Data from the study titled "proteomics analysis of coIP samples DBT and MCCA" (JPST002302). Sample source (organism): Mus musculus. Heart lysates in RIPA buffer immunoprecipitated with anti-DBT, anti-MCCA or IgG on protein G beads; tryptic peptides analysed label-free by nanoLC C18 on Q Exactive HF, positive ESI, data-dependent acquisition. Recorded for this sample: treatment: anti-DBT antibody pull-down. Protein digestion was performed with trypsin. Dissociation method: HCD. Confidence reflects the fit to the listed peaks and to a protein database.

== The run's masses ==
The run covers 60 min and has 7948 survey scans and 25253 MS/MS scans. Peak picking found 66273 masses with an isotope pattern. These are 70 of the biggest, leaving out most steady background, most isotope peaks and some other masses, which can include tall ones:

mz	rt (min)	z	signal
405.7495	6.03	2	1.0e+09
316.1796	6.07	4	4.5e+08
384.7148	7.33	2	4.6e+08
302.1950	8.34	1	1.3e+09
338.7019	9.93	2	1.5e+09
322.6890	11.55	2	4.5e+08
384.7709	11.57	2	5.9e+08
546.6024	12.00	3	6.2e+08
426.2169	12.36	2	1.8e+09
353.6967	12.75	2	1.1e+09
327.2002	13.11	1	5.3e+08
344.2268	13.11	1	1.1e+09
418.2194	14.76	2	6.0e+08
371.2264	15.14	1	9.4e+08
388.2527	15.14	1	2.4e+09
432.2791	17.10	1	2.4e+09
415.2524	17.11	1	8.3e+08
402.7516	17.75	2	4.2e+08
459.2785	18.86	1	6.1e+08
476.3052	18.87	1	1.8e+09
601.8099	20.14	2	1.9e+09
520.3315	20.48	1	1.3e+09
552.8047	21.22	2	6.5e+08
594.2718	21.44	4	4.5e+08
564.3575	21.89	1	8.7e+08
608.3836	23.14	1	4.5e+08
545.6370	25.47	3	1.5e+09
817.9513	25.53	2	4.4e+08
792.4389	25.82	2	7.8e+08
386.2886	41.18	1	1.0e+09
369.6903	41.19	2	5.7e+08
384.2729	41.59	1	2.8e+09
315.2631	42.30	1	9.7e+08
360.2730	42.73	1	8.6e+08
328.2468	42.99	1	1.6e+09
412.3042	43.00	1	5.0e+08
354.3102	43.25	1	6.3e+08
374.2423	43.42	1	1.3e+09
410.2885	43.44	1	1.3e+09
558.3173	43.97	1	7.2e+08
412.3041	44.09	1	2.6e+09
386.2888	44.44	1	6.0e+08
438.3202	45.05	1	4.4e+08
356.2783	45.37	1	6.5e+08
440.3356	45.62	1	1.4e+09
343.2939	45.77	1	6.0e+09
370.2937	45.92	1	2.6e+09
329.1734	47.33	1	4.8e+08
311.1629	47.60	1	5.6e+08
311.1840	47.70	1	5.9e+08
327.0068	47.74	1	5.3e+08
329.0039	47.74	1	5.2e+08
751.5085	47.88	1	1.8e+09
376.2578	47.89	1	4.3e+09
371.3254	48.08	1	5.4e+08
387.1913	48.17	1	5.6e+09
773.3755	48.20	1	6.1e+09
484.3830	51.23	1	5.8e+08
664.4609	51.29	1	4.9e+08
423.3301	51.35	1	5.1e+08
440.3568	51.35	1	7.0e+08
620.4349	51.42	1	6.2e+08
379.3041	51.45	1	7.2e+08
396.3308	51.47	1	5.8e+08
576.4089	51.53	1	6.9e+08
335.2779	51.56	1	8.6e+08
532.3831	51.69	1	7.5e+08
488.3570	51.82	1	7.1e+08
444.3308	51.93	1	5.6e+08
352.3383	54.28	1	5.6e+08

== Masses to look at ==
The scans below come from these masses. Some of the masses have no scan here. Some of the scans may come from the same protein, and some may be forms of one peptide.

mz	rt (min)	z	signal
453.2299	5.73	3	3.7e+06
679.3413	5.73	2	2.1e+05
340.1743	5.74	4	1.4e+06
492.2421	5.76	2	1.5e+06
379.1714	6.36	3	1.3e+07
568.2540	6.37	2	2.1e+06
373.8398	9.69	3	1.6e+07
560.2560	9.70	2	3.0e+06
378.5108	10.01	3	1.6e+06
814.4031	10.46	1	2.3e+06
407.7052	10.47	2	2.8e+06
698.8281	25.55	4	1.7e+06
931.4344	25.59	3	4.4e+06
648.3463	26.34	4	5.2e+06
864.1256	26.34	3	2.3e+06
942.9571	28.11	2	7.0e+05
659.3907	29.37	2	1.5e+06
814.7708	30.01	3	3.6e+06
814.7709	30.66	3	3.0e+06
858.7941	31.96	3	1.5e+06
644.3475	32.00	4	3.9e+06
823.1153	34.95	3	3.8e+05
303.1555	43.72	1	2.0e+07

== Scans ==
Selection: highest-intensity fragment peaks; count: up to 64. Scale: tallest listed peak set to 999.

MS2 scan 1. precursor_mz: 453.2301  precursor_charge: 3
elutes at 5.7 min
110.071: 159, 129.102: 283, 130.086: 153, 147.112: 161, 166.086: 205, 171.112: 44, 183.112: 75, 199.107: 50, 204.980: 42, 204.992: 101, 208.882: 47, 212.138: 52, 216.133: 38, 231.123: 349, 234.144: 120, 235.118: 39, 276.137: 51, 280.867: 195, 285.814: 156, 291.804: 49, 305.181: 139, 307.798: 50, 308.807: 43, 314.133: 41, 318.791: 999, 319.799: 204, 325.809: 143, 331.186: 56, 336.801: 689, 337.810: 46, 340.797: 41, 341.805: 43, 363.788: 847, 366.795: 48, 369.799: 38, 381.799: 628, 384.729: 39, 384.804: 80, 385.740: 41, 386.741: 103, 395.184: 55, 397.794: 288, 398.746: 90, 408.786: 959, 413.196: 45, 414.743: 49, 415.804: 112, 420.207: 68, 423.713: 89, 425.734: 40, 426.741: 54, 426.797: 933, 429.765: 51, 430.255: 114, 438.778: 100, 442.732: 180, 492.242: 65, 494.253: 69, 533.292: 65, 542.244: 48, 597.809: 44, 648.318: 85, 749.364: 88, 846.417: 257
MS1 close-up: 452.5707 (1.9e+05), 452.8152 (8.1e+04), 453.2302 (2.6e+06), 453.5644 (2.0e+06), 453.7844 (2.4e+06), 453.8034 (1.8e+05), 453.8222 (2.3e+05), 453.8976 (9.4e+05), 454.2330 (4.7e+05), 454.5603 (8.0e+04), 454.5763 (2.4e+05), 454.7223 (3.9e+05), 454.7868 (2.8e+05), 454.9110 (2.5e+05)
Proposed peptide: VM[Oxidation]KHPTDLDASK (0.99)
Protein: Creatine kinase S-type, mitochondrial (Ckmt2, Q6P8J7)
Assignments: y1+ +K at 147.112; y2+ +S at 234.144; y3+ +A at 305.181; y4+ +D at 420.207; y5+ +L at 533.292; y6+ +D at 648.318; y7+ +T at 749.364; y8+ +P at 846.417; y8++ at 423.713; y9++ +H at 492.242; b7++ at 413.196; y1-H2O+ at 129.102; y1-NH3+ at 130.086; y2-H2O+ at 216.133; b2-CH4SO+ at 183.112; b4-H2O+ at 494.253; Imm-H at 110.071

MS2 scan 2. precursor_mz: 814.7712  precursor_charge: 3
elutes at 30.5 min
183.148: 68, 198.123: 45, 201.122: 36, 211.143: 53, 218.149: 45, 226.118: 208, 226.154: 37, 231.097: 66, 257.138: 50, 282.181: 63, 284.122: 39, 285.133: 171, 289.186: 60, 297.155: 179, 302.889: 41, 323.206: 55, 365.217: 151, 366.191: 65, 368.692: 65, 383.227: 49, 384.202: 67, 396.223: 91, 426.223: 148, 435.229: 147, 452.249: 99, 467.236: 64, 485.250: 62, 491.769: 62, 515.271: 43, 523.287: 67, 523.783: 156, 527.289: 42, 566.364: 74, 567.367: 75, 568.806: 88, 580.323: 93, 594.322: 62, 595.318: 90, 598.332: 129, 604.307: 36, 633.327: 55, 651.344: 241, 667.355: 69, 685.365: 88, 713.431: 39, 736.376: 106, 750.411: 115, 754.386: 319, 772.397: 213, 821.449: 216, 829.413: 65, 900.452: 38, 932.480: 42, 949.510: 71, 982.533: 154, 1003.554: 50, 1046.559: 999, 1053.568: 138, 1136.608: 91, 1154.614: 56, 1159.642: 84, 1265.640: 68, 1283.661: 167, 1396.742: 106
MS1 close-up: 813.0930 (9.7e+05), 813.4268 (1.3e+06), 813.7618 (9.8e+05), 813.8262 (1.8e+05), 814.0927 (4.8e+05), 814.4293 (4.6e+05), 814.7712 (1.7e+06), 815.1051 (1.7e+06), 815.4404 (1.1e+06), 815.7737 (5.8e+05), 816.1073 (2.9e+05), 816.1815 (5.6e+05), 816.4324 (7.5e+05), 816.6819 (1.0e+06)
Proposed peptide: HFVTISSPLATQ[Deamidated]IPQAVGAAYAAK (0.99)
Protein: 2-oxoisovalerate dehydrogenase subunit alpha, mitochondrial (Bckdha, P50136)
Assignments: y2+ +AK at 218.149; y3+ +A at 289.186; y4+ +Y at 452.249; y5+ +A at 523.287; y6+ +A at 594.322; y7+ +G at 651.344; y8+ +V at 750.411; y9+ +A at 821.449; y10+ +Q at 949.510; y11+ +P at 1046.559; y11++ at 523.783; y12+ +I at 1159.642; y12++ at 580.323; b2+ +HF at 285.133; b3+ +V at 384.202; b4+ +T at 485.250; b5+ +I at 598.332; b6+ +S at 685.365; b7+ +S at 772.397; b8++ +P at 435.229; b9+ +L at 982.533; b9++ at 491.769; b10+ +A at 1053.568; b10++ at 527.289; b11+ +T at 1154.614; b12+ +Q[Deamidated] at 1283.661; b13+ +I at 1396.742; y2-NH3+ at 201.122; y10-NH3+ at 932.480; y11-NH3++ at 515.271; b3-H2O+ at 366.191; b4-H2O+ at 467.236; b6-H2O+ at 667.355; b7-H2O+ at 754.386; b8-H2O++ at 426.223; b11-H2O+ at 1136.608; b11-H2O++ at 568.806; b12-H2O+ at 1265.640; b12-H2O++ at 633.327; a2+ at 257.138; int PL-CO at 183.148; int PQ-CO at 198.123; int PL at 211.143; int PQ at 226.118; int TQ[Deamidated] at 231.097; int PLA at 282.181; int PQA at 297.155; int PLAT at 383.227; int PQAV at 396.223

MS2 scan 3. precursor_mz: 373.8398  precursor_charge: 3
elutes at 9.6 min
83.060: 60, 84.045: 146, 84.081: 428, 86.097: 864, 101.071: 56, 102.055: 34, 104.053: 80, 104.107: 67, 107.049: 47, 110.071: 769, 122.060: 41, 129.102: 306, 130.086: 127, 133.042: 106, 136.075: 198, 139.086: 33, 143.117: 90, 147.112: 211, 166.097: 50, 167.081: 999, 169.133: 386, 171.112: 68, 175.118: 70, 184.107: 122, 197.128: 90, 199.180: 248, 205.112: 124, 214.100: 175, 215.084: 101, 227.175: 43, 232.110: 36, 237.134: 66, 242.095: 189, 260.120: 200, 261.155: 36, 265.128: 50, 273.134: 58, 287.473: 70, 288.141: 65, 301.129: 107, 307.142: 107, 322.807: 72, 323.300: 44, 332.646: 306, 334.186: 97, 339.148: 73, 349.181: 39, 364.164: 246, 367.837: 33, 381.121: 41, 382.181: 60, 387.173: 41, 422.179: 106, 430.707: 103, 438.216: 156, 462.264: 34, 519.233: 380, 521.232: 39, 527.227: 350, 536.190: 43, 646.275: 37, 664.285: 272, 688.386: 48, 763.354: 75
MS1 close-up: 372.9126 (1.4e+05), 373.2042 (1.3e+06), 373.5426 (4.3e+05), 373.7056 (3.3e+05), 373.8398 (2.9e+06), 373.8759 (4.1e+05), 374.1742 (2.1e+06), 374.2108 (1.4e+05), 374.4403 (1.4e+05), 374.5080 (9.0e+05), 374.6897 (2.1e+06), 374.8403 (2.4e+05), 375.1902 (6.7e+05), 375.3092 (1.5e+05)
Proposed peptide: QMPVHYGC[Carbamidomethyl]K (0.99)
Protein: 2-oxoisovalerate dehydrogenase subunit alpha, mitochondrial (Bckdha, P50136)
Assignments: y1+ +K at 147.112; y2+ +C[Carbamidomethyl] at 307.142; y3+ +G at 364.164; y4+ +Y at 527.227; y5+ +H at 664.285; y5++ at 332.646; y6+ +V at 763.354; y6++ at 382.181; y7++ +P at 430.707; y7+++ at 287.473; y1-H2O+ at 129.102; y1-NH3+ at 130.086; b2-H2O+ at 242.095; b3-H2O+ at 339.148; b4-H2O+ at 438.216; b5-H2O++ at 288.141; a1+ at 101.071; a2+ at 232.110; parent-H2O+++ at 367.837; int PVH at 334.186; int YGC[Carbamidomethyl] at 381.121; Imm-Q-NH3 at 84.045; Imm-K-NH3 at 84.081; Imm-M at 104.053; Imm-H at 110.071; Imm-C(cam) at 133.042; Imm-Y at 136.075

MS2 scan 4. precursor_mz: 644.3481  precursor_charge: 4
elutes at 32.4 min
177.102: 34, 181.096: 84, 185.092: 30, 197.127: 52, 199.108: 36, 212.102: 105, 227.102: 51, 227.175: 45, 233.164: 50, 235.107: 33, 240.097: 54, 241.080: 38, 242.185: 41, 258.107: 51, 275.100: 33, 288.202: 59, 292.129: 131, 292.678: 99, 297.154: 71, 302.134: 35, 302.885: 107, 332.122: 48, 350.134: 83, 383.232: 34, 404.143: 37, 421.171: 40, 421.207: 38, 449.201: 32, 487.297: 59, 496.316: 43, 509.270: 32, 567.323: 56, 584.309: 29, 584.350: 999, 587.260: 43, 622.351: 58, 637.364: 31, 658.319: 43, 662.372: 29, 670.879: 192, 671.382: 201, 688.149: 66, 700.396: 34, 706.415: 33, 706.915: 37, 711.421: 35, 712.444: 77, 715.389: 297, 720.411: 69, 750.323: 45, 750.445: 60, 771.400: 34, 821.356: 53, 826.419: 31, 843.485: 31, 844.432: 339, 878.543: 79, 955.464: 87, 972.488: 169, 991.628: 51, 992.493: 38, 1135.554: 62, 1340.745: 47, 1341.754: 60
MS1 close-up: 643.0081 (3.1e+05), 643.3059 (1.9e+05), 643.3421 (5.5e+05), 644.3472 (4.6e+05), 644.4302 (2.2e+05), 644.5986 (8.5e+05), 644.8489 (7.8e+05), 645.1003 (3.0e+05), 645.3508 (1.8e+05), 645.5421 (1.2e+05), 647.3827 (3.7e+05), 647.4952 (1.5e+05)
Proposed peptide: KLKPNPSLLFSDVYQEMPAQLR (0.99)
Protein: 2-oxoisovalerate dehydrogenase subunit alpha, mitochondrial (Bckdha, P50136)
Assignments: y2+ +LR at 288.202; y4+ +AQ at 487.297; y5+ +P at 584.350; y5++ at 292.678; y6+ +M at 715.389; y7+ +E at 844.432; y8+ +Q at 972.488; y9+ +Y at 1135.554; b2+ +KL at 242.185; b7++ at 383.232; b8+ +L at 878.543; b9+ +L at 991.628; b9++ at 496.316; b12+ +FSD at 1340.745; b12++ at 670.879; b13++ +V at 720.411; y5-NH3+ at 567.323; y7-H2O+ at 826.419; y8-NH3+ at 955.464; b12-NH3++ at 662.372; int PS at 185.092; int PN at 212.102; int LL at 227.175; int FS at 235.107; int QE-H2O at 240.097; int QE at 258.107; int YQ at 292.129; int PAQ at 297.154; int SDV at 302.134; int FSD-H2O at 332.122; int FSD at 350.134; int YQE at 421.171; int FSDV at 449.201; int PNPSL at 509.270; int PNPSLL at 622.351; b12++ M+1 at 671.382; b12+ M+1 at 1341.754

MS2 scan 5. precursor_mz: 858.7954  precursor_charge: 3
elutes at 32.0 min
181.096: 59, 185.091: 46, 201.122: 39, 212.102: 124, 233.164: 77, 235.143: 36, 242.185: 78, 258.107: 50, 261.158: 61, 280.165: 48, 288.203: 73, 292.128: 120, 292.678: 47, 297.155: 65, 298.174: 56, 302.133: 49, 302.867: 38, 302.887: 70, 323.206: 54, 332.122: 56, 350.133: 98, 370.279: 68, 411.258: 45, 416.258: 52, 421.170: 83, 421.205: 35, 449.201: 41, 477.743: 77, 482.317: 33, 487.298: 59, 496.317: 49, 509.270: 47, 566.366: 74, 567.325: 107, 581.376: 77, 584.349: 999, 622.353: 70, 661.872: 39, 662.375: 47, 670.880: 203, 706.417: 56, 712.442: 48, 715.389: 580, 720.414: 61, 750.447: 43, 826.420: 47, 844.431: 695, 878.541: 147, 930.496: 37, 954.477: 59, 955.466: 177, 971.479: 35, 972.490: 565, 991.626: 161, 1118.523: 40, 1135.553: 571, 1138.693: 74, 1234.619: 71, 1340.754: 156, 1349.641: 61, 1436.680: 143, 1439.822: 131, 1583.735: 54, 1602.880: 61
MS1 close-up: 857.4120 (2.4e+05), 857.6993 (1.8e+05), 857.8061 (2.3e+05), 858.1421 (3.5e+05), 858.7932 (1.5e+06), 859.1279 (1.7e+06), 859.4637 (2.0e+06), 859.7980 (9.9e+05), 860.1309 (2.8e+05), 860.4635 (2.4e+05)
Same neutral mass as scan 4, in a different charge state and at about the same time. Shared peaks include scan 4's y2+, y4+, y5+, y5++, y6+, y7+, y8+ and y9+.
Proposed peptide: KLKPNPSLLFSDVYQEMPAQLR (0.99)
Protein: 2-oxoisovalerate dehydrogenase subunit alpha, mitochondrial (Bckdha, P50136)
Assignments: y2+ +LR at 288.203; y3+ +Q at 416.258; y4+ +A at 487.298; y5+ +P at 584.349; y5++ at 292.678; y6+ +M at 715.389; y7+ +E at 844.431; y8+ +Q at 972.490; y9+ +Y at 1135.553; y10+ +V at 1234.619; y11+ +D at 1349.641; y12+ +S at 1436.680; y13+ +F at 1583.735; b2+ +KL at 242.185; b3+ +K at 370.279; b5+ +PN at 581.376; b8+ +PSL at 878.541; b9+ +L at 991.626; b9++ at 496.317; b10+ +F at 1138.693; b12+ +SD at 1340.754; b12++ at 670.880; b13+ +V at 1439.822; b13++ at 720.414; b14+ +Y at 1602.880; b16++ +QE at 930.496; y5-NH3+ at 567.325; y7-H2O+ at 826.420; y8-H2O+ at 954.477; y8-NH3+ at 955.466; y8-H2O++ at 477.743; y9-NH3+ at 1118.523; b12-H2O++ at 661.872; int PS at 185.091; int SL at 201.122; int PN at 212.102; int LF-CO at 233.164; int QE at 258.107; int LF at 261.158; int PSL-H2O at 280.165; int YQ at 292.128; int PAQ at 297.155; int PSL at 298.174; int SDV at 302.133; int FSD-H2O at 332.122; int FSD at 350.133; int PSLL at 411.258; int YQE at 421.170; int FSDV at 449.201; int PNPSL at 509.270; int PNPSLL at 622.353; b12-H2O++ M+1 at 662.375

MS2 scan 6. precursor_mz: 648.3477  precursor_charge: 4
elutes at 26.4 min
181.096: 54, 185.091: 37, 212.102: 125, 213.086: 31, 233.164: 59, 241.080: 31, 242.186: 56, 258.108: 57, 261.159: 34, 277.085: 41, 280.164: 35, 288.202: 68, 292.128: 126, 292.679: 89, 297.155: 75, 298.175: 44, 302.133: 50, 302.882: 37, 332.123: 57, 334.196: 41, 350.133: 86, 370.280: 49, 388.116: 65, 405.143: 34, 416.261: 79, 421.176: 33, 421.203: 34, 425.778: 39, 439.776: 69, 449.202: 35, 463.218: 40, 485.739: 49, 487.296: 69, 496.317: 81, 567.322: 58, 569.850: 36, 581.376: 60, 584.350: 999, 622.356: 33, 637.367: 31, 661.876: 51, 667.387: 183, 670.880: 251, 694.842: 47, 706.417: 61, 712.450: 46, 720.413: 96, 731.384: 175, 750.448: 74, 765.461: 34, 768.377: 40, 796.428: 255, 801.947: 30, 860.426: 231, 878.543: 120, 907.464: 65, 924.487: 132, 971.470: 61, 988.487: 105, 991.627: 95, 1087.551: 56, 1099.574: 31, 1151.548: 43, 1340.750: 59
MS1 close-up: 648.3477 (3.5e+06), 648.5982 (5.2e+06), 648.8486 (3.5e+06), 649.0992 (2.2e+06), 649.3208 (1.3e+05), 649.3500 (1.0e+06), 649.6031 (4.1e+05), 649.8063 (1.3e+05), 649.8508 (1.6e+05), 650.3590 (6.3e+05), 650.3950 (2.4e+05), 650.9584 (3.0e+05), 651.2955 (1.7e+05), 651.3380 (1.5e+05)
Against scan 5, the neutral mass is about 16.00 Da heavier. The peaks in common include scan 5's b12+, b12++, b13++, y2+, y3+, y4+, y5+ and y5++. Shifted by that mass: scan 5's y6+ to 731.384, y7+ to 860.426, y8+ to 988.487, y9+ to 1151.548.
Proposed peptide: KLKPNPSLLFSDVYQEM[Oxidation]PAQLR (0.99)
Protein: 2-oxoisovalerate dehydrogenase subunit alpha, mitochondrial (Bckdha, P50136)
Assignments: y2+ +LR at 288.202; y3+ +Q at 416.261; y4+ +A at 487.296; y5+ +P at 584.350; y5++ at 292.679; y6+ +M[Oxidation] at 731.384; y7+ +E at 860.426; y8+ +Q at 988.487; y9+ +Y at 1151.548; b2+ +KL at 242.186; b3+ +K at 370.280; b5+ +PN at 581.376; b7+ +PS at 765.461; b8+ +L at 878.543; b8++ at 439.776; b9+ +L at 991.627; b9++ at 496.317; b10++ +F at 569.850; b12+ +SD at 1340.750; b12++ at 670.880; b13++ +V at 720.413; b14++ +Y at 801.947; y5-NH3+ at 567.322; y6-CH4SO+ at 667.387; y7-CH4SO+ at 796.428; y8-CH4SO+ at 924.487; y8-H2O++ at 485.739; y9-CH4SO+ at 1087.551; b12-H2O++ at 661.876; int PS at 185.091; int PN at 212.102; int LF-CO at 233.164; int QE at 258.108; int LF at 261.159; int EM[Oxidation] at 277.085; int PSL-H2O at 280.164; int YQ at 292.128; int PAQ at 297.155; int PSL at 298.175; int SDV at 302.133; int FSD-H2O at 332.123; int FSD at 350.133; int QEM[Oxidation] at 405.143; int FSDV at 449.202; int LFSD at 463.218; int PNPSLL at 622.356

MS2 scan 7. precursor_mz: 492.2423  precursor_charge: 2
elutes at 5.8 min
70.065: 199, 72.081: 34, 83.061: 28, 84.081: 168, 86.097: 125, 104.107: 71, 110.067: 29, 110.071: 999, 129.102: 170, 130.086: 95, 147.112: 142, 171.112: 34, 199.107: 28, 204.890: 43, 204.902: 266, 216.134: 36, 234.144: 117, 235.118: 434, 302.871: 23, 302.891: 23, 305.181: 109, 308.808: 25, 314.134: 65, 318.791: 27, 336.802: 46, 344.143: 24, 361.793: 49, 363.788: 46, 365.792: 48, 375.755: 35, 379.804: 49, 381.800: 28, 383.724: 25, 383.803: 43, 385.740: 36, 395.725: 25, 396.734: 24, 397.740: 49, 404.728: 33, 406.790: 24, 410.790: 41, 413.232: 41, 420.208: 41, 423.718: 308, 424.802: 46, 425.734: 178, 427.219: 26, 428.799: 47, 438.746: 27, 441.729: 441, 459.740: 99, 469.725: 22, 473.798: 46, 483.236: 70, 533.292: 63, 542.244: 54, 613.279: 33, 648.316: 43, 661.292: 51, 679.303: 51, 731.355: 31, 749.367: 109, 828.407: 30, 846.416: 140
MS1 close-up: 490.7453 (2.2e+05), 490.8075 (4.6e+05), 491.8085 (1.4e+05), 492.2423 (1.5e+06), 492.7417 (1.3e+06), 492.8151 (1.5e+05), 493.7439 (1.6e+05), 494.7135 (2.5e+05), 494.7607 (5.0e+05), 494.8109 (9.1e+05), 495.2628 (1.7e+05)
Compared with scan 1, the neutral mass is about 374.20 Da lighter. Shared peaks include scan 1's y1+, y2+, y3+, y4+, y5+, y6+, y7+ and y8+.
Proposed peptide: HPTDLDASK (0.99)
Protein: Creatine kinase S-type, mitochondrial (Ckmt2, Q6P8J7)
Assignments: y1+ +K at 147.112; y2+ +S at 234.144; y3+ +A at 305.181; y4+ +D at 420.208; y5+ +L at 533.292; y6+ +D at 648.316; y7+ +T at 749.367; y8+ +P at 846.416; b2+ +HP at 235.118; b6+ at 679.303; y1-H2O+ at 129.102; y1-NH3+ at 130.086; y2-H2O+ at 216.134; y7-H2O+ at 731.355; y8-H2O+ at 828.407; b6-H2O+ at 661.292; parent-H2O++ at 483.236; int PT-CO at 171.112; int PT at 199.107; int PTD at 314.134; int DLD at 344.143; int PTDL at 427.219; int PTDLD at 542.244; int PTDLDA at 613.279; Imm-P at 70.065; Imm-K-NH3 at 84.081; Imm-L/I at 86.097; Imm-H at 110.071

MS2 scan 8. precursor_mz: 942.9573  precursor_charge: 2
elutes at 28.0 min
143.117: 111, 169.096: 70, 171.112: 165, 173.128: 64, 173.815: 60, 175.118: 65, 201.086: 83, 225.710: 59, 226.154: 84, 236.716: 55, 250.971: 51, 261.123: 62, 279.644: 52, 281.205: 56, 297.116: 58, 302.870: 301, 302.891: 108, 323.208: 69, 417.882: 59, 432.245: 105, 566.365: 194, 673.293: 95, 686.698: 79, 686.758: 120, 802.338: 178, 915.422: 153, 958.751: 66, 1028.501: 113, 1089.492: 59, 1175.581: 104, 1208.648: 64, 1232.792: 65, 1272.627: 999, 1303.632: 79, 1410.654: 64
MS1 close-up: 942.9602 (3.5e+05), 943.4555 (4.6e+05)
Proposed peptide: AVAENQPFLIEAM[Dioxidation]TYR (0.85) or other (0.15)
Protein: 2-oxoisovalerate dehydrogenase subunit alpha, mitochondrial (Bckdha, P50136)
Assignments: y1+ +R at 175.118; y5+ at 673.293; y6+ +E at 802.338; y7+ +I at 915.422; y8+ +L at 1028.501; y9+ +F at 1175.581; y10+ +P at 1272.627; b2+ +AV at 171.112; a2+ at 143.117; int AE at 201.086

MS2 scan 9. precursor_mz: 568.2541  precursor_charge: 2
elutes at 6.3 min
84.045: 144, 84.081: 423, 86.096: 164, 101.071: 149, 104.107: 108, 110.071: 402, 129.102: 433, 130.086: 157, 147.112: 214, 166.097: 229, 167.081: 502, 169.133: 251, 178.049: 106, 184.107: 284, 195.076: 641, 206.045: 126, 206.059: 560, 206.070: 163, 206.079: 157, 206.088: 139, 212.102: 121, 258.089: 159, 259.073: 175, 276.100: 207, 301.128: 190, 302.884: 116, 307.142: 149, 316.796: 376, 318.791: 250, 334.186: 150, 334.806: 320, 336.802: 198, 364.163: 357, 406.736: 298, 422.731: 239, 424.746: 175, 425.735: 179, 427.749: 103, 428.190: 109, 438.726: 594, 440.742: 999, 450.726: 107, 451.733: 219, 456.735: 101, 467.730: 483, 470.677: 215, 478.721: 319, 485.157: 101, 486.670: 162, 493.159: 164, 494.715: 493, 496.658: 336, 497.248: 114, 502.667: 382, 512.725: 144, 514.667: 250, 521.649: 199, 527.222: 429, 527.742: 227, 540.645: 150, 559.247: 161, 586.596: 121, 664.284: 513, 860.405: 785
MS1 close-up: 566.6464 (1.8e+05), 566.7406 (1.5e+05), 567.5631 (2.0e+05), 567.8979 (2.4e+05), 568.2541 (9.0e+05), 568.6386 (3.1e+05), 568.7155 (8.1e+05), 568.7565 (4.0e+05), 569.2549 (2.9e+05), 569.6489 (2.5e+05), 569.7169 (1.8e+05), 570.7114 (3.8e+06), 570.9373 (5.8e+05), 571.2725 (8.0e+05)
Against scan 3, this peptide measures about 16.00 Da heavier. Shared peaks include scan 3's y1+, y2+, y3+, y4+ and y5+.
Proposed peptide: QM[Oxidation]PVHYGC[Carbamidomethyl]K (0.99)
Protein: 2-oxoisovalerate dehydrogenase subunit alpha, mitochondrial (Bckdha, P50136)
Assignments: y1+ +K at 147.112; y2+ +C[Carbamidomethyl] at 307.142; y3+ +G at 364.163; y4+ +Y at 527.222; y5+ +H at 664.284; y7+ +PV at 860.405; b2+ +QM[Oxidation] at 276.100; y1-H2O+ at 129.102; y1-NH3+ at 130.086; b2-CH4SO+ at 212.102; b2-H2O+ at 258.089; b2-NH3+ at 259.073; a1+ at 101.071; parent-H2O++ at 559.247; int PVH at 334.186; int PVHY at 497.248; Imm-Q-NH3 at 84.045; Imm-K-NH3 at 84.081; Imm-H at 110.071

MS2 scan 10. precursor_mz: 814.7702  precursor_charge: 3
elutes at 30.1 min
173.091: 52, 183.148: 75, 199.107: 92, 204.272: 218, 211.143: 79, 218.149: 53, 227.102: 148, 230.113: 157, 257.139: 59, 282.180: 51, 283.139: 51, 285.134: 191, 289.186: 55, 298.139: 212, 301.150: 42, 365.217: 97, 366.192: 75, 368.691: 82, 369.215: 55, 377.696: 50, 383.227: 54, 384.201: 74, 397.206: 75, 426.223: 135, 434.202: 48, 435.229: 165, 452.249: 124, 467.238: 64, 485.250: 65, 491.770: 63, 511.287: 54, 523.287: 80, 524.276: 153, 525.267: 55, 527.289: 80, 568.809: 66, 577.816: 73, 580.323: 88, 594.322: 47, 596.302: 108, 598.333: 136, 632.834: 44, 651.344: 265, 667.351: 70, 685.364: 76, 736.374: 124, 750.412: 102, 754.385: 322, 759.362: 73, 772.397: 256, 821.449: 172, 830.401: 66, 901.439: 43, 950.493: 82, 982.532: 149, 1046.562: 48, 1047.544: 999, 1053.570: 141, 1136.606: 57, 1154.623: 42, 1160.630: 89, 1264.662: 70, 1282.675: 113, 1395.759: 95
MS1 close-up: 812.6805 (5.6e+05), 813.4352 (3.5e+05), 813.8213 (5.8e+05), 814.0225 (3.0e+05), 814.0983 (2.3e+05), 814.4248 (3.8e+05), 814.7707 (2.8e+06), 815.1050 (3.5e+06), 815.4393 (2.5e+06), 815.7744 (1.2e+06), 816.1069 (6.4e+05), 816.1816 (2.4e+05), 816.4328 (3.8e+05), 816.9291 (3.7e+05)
The same precursor as scan 2 and at about the same time. A modification may sit on another residue here, which would move the fragments between the two sites. Shared peaks include scan 2's y2+, y3+, y4+, y5+, y6+, y7+, y8+ and y9+.
Proposed peptide: HFVTISSPLATQIPQ[Deamidated]AVGAAYAAK (0.99)
Protein: 2-oxoisovalerate dehydrogenase subunit alpha, mitochondrial (Bckdha, P50136)
Assignments: y2+ +AK at 218.149; y3+ +A at 289.186; y4+ +Y at 452.249; y5+ +A at 523.287; y6+ +A at 594.322; y7+ +G at 651.344; y8+ +V at 750.412; y9+ +A at 821.449; y10+ +Q[Deamidated] at 950.493; y11+ +P at 1047.544; y11++ at 524.276; y12+ +I at 1160.630; b2+ +HF at 285.134; b3+ +V at 384.201; b4+ +T at 485.250; b5+ +I at 598.333; b6+ +S at 685.364; b7+ +S at 772.397; b8++ +P at 435.229; b9+ +L at 982.532; b9++ at 491.770; b10+ +A at 1053.570; b10++ at 527.289; b11+ +T at 1154.623; b11++ at 577.816; b12+ +Q at 1282.675; b13+ +I at 1395.759; b3-H2O+ at 366.192; b4-H2O+ at 467.238; b5-H2O+ at 580.323; b6-H2O+ at 667.351; b7-H2O+ at 754.385; b7-H2O++ at 377.696; b8-H2O++ at 426.223; b11-H2O+ at 1136.606; b11-H2O++ at 568.809; b12-H2O+ at 1264.662; b12-H2O++ at 632.834; a2+ at 257.139; int AT at 173.091; int PL-CO at 183.148; int PQ[Deamidated]-CO at 199.107; int PL at 211.143; int PQ[Deamidated] at 227.102; int TQ at 230.113; int PLA at 282.180; int ATQ-H2O at 283.139; int PQ[Deamidated]A at 298.139; int ATQ at 301.150; int SPLA at 369.215; int PLAT at 383.227; int PQ[Deamidated]AV at 397.206; int PLATQ at 511.287; int PQ[Deamidated]AVGA at 525.267

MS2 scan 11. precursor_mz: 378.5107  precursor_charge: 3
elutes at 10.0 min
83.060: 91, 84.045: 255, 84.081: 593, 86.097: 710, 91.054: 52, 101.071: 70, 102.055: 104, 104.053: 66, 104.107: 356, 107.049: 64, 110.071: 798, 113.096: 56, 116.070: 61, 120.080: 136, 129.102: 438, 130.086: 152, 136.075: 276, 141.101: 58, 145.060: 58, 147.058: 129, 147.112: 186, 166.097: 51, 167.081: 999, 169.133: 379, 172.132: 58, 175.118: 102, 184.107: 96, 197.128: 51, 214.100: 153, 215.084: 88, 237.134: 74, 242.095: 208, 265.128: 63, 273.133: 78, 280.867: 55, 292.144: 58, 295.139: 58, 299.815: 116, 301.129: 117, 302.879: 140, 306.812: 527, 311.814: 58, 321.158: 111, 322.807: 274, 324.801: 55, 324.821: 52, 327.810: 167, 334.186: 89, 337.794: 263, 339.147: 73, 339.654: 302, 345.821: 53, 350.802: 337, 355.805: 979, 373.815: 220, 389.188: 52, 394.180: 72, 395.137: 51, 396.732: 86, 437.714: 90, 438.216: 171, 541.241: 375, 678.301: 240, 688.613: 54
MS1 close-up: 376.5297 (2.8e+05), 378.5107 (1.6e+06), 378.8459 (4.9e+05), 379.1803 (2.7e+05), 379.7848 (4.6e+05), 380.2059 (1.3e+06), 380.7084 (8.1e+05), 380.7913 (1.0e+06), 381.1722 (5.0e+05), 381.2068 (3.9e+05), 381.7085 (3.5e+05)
Against scan 3, this peptide measures about 14.01 Da heavier. Shared peaks include that scan's y1+. Shifted by that mass, divided by the ion's charge: scan 3's y2+ to 321.158, y4+ to 541.241, y5+ to 678.301, y5++ to 339.654, y6++ to 389.188.
Proposed peptide: QMPVHYGC[Propionamide]K (0.90)
Protein: 2-oxoisovalerate dehydrogenase subunit alpha, mitochondrial (Bckdha, P50136)
Assignments: y1+ +K at 147.112; y2+ +C[Propionamide] at 321.158; y4+ +YG at 541.241; y5+ +H at 678.301; y5++ at 339.654; y6++ +V at 389.188; y7++ +P at 437.714; y7+++ at 292.144; y1-H2O+ at 129.102; y1-NH3+ at 130.086; b2-H2O+ at 242.095; b3-H2O+ at 339.147; b4-H2O+ at 438.216; a1+ at 101.071; int PVH at 334.186; int YGC[Propionamide] at 395.137; Imm-Q-NH3 at 84.045; Imm-K-NH3 at 84.081; Imm-M at 104.053; Imm-H at 110.071; Imm-Y at 136.075

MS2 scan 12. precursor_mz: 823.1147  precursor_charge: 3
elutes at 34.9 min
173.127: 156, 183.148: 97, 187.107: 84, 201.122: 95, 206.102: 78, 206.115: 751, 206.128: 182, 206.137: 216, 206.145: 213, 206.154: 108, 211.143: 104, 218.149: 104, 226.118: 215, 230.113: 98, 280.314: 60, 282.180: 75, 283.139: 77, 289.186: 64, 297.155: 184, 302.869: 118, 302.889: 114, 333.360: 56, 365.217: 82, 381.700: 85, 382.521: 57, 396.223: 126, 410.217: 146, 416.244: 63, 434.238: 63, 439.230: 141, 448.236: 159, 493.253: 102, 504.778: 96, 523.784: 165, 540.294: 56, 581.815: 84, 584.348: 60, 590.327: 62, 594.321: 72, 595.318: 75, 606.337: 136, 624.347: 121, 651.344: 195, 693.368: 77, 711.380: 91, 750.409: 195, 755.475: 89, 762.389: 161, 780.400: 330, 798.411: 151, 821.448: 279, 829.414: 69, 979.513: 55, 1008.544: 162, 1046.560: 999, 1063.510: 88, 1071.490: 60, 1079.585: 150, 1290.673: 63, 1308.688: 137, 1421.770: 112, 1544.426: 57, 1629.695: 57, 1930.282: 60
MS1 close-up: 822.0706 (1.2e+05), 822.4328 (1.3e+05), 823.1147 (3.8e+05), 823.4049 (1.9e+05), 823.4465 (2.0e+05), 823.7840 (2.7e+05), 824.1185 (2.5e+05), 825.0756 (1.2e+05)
Against scan 2, this peptide measures about 25.03 Da heavier. Shared peaks include that scan's y2+, y3+, y6+, y7+, y8+, y9+, y11+ and y11++. Shifted by that mass: scan 2's b12+ to 1308.688, b13+ to 1421.770.
Proposed peptide: [Delta:H(2)C(2)]-HFVTISSPLATQIPQAVGAAYAAK (0.85) or other (0.15)
Protein: 2-oxoisovalerate dehydrogenase subunit alpha, mitochondrial (Bckdha, P50136)
Assignments: y2+ +AK at 218.149; y3+ +A at 289.186; y6+ +AAY at 594.321; y7+ +G at 651.344; y8+ +V at 750.409; y9+ +A at 821.448; y11+ +PQ at 1046.560; y11++ at 523.784; b3+ +[Delta:H(2)C(2)]-HFV at 410.217; b5+ +TI at 624.347; b6+ +S at 711.380; b7+ +S at 798.411; b8++ +P at 448.236; b9+ +L at 1008.544; b9++ at 504.778; b10+ +A at 1079.585; b10++ at 540.294; b12+ +TQ at 1308.688; b13+ +I at 1421.770; y2-NH3+ at 201.122; y4-H2O+ at 434.238; b4-H2O+ at 493.253; b5-H2O+ at 606.337; b6-H2O+ at 693.368; b7-H2O+ at 780.400; b8-H2O++ at 439.230; b11-H2O++ at 581.815; b12-H2O+ at 1290.673; int PL-CO at 183.148; int PL at 211.143; int PQ at 226.118; int TQ at 230.113; int PLA at 282.180; int PQA at 297.155; int PQAV at 396.223

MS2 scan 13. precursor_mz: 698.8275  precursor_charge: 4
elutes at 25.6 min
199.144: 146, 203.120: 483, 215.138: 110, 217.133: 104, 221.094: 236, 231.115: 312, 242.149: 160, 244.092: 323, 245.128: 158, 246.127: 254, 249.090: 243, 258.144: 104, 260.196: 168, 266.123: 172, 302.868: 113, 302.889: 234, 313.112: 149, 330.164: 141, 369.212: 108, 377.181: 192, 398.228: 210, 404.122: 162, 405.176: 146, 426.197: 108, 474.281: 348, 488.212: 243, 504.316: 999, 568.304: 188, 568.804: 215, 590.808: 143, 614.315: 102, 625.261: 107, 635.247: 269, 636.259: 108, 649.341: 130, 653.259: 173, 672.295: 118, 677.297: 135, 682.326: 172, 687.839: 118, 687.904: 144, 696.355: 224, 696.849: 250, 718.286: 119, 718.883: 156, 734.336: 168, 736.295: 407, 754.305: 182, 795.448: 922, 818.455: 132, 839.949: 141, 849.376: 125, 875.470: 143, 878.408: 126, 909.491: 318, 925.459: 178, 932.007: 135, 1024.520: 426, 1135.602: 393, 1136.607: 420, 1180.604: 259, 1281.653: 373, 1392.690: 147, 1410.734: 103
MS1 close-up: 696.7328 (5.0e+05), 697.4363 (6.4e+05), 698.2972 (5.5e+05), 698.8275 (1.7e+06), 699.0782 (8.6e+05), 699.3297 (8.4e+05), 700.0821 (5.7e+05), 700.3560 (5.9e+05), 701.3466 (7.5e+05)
Proposed peptide: M[Oxidation]TPSGYTLDQC[Carbamidomethyl]IQTGVDNPGHPFIK (0.90)
Protein: Creatine kinase S-type, mitochondrial (Ckmt2, Q6P8J7)
Assignments: y2+ +IK at 260.196; y4+ +PF at 504.316; y7+ +PGH at 795.448; y7++ at 398.228; y8+ +N at 909.491; y9+ +D at 1024.520; y11+ +GV at 1180.604; y11++ at 590.808; y12+ +T at 1281.653; b2+ +M[Oxidation]T at 249.090; b6+ at 653.259; b7+ +T at 754.305; y13-NH3+ at 1392.690; y13-H2O++ at 696.355; y13-NH3++ at 696.849; b5-CH4SO+ at 426.197; b6-H2O+ at 635.247; b7-H2O+ at 736.295; b8-H2O+ at 849.376; a2+ at 221.094; a6+ at 625.261; int TL at 215.138; int PF-CO at 217.133; int IQ at 242.149; int DQ at 244.092; int PF at 245.128; int TGV at 258.144; int TLD at 330.164; int DQC[Carbamidomethyl] at 404.122; int PSGY at 405.176; int PGHPFI at 649.341

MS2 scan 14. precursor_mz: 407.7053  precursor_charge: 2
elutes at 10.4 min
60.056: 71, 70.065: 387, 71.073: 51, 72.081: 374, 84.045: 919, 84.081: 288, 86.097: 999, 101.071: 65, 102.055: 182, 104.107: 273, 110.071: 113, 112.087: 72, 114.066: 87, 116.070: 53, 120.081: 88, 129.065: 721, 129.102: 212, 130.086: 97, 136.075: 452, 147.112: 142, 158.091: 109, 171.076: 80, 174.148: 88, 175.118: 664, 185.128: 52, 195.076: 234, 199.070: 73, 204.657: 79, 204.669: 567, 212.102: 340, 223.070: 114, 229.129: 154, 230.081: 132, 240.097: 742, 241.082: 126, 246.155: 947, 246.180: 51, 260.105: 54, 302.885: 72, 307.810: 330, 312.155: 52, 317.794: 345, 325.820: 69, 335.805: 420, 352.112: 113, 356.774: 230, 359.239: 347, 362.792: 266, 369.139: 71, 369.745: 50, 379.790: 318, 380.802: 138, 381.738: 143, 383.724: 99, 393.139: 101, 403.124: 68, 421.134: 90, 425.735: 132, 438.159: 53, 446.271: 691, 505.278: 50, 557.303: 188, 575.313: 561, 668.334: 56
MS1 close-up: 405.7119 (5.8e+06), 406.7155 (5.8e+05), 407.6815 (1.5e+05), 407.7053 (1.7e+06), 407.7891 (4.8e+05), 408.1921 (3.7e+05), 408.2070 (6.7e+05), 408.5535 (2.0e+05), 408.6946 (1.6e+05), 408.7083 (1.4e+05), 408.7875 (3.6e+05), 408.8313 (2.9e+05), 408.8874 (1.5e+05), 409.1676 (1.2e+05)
Proposed peptide: [Gln->pyro-Glu]-QQESLAR (0.99)
Protein: 2-oxoisovalerate dehydrogenase subunit alpha, mitochondrial (Bckdha, P50136)
Assignments: y1+ +R at 175.118; y2+ +A at 246.155; y3+ +L at 359.239; y4+ +S at 446.271; y5+ +E at 575.313; b2+ +[Gln->pyro-Glu]-QQ at 240.097; b3+ +E at 369.139; y1-NH3+ at 158.091; y2-NH3+ at 229.129; y5-H2O+ at 557.303; b2-NH3+ at 223.070; b3-NH3+ at 352.112; b4-H2O+ at 438.159; a1+ at 84.045; a2+ at 212.102; int LA at 185.128; Imm-L/I at 86.097; Imm-Q at 101.071; Imm-E at 102.055; Imm-R-NH3 at 112.087

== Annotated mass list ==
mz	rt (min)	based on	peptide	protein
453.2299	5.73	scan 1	VM[Oxidation]KHPTDLDASK	Ckmt2
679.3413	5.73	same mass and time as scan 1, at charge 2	VM[Oxidation]KHPTDLDASK	Ckmt2
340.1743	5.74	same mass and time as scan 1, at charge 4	VM[Oxidation]KHPTDLDASK	Ckmt2
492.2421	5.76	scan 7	HPTDLDASK	Ckmt2
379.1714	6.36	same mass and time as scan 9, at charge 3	QM[Oxidation]PVHYGC[Carbamidomethyl]K	Bckdha
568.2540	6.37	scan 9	QM[Oxidation]PVHYGC[Carbamidomethyl]K	Bckdha
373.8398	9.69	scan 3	QMPVHYGC[Carbamidomethyl]K	Bckdha
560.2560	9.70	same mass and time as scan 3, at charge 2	QMPVHYGC[Carbamidomethyl]K	Bckdha
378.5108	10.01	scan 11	QMPVHYGC[Propionamide]K	Bckdha
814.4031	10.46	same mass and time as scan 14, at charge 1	[Gln->pyro-Glu]-QQESLAR	Bckdha
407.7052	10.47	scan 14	[Gln->pyro-Glu]-QQESLAR	Bckdha
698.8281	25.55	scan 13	M[Oxidation]TPSGYTLDQC[Carbamidomethyl]IQTGVDNPGHPFIK	Ckmt2
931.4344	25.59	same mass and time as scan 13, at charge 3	M[Oxidation]TPSGYTLDQC[Carbamidomethyl]IQTGVDNPGHPFIK	Ckmt2
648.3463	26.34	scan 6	KLKPNPSLLFSDVYQEM[Oxidation]PAQLR	Bckdha
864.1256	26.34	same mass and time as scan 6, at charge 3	KLKPNPSLLFSDVYQEM[Oxidation]PAQLR	Bckdha
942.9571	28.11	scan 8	AVAENQPFLIEAM[Dioxidation]TYR	Bckdha
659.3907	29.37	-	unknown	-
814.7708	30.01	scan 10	HFVTISSPLATQIPQ[Deamidated]AVGAAYAAK	Bckdha
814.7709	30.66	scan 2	HFVTISSPLATQ[Deamidated]IPQAVGAAYAAK	Bckdha
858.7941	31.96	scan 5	KLKPNPSLLFSDVYQEMPAQLR	Bckdha
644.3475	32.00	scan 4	KLKPNPSLLFSDVYQEMPAQLR	Bckdha
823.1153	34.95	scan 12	[Delta:H(2)C(2)]-HFVTISSPLATQIPQAVGAAYAAK	Bckdha
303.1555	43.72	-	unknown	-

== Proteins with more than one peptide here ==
- Scans 1, 7 and 13: 3 peptides of Creatine kinase S-type, mitochondrial (Ckmt2, Q6P8J7). These scans cover residues 80-104 and 138-149 of its 419 residues.
- Scans 2, 3, 4, 5, 6, 8, 9, 10, 11, 12 and 14: 5 peptides of 2-oxoisovalerate dehydrogenase subunit alpha, mitochondrial (Bckdha, P50136). These scans cover residues 187-195, 198-221, 314-329, 397-418 and 420-426 of its 442 residues.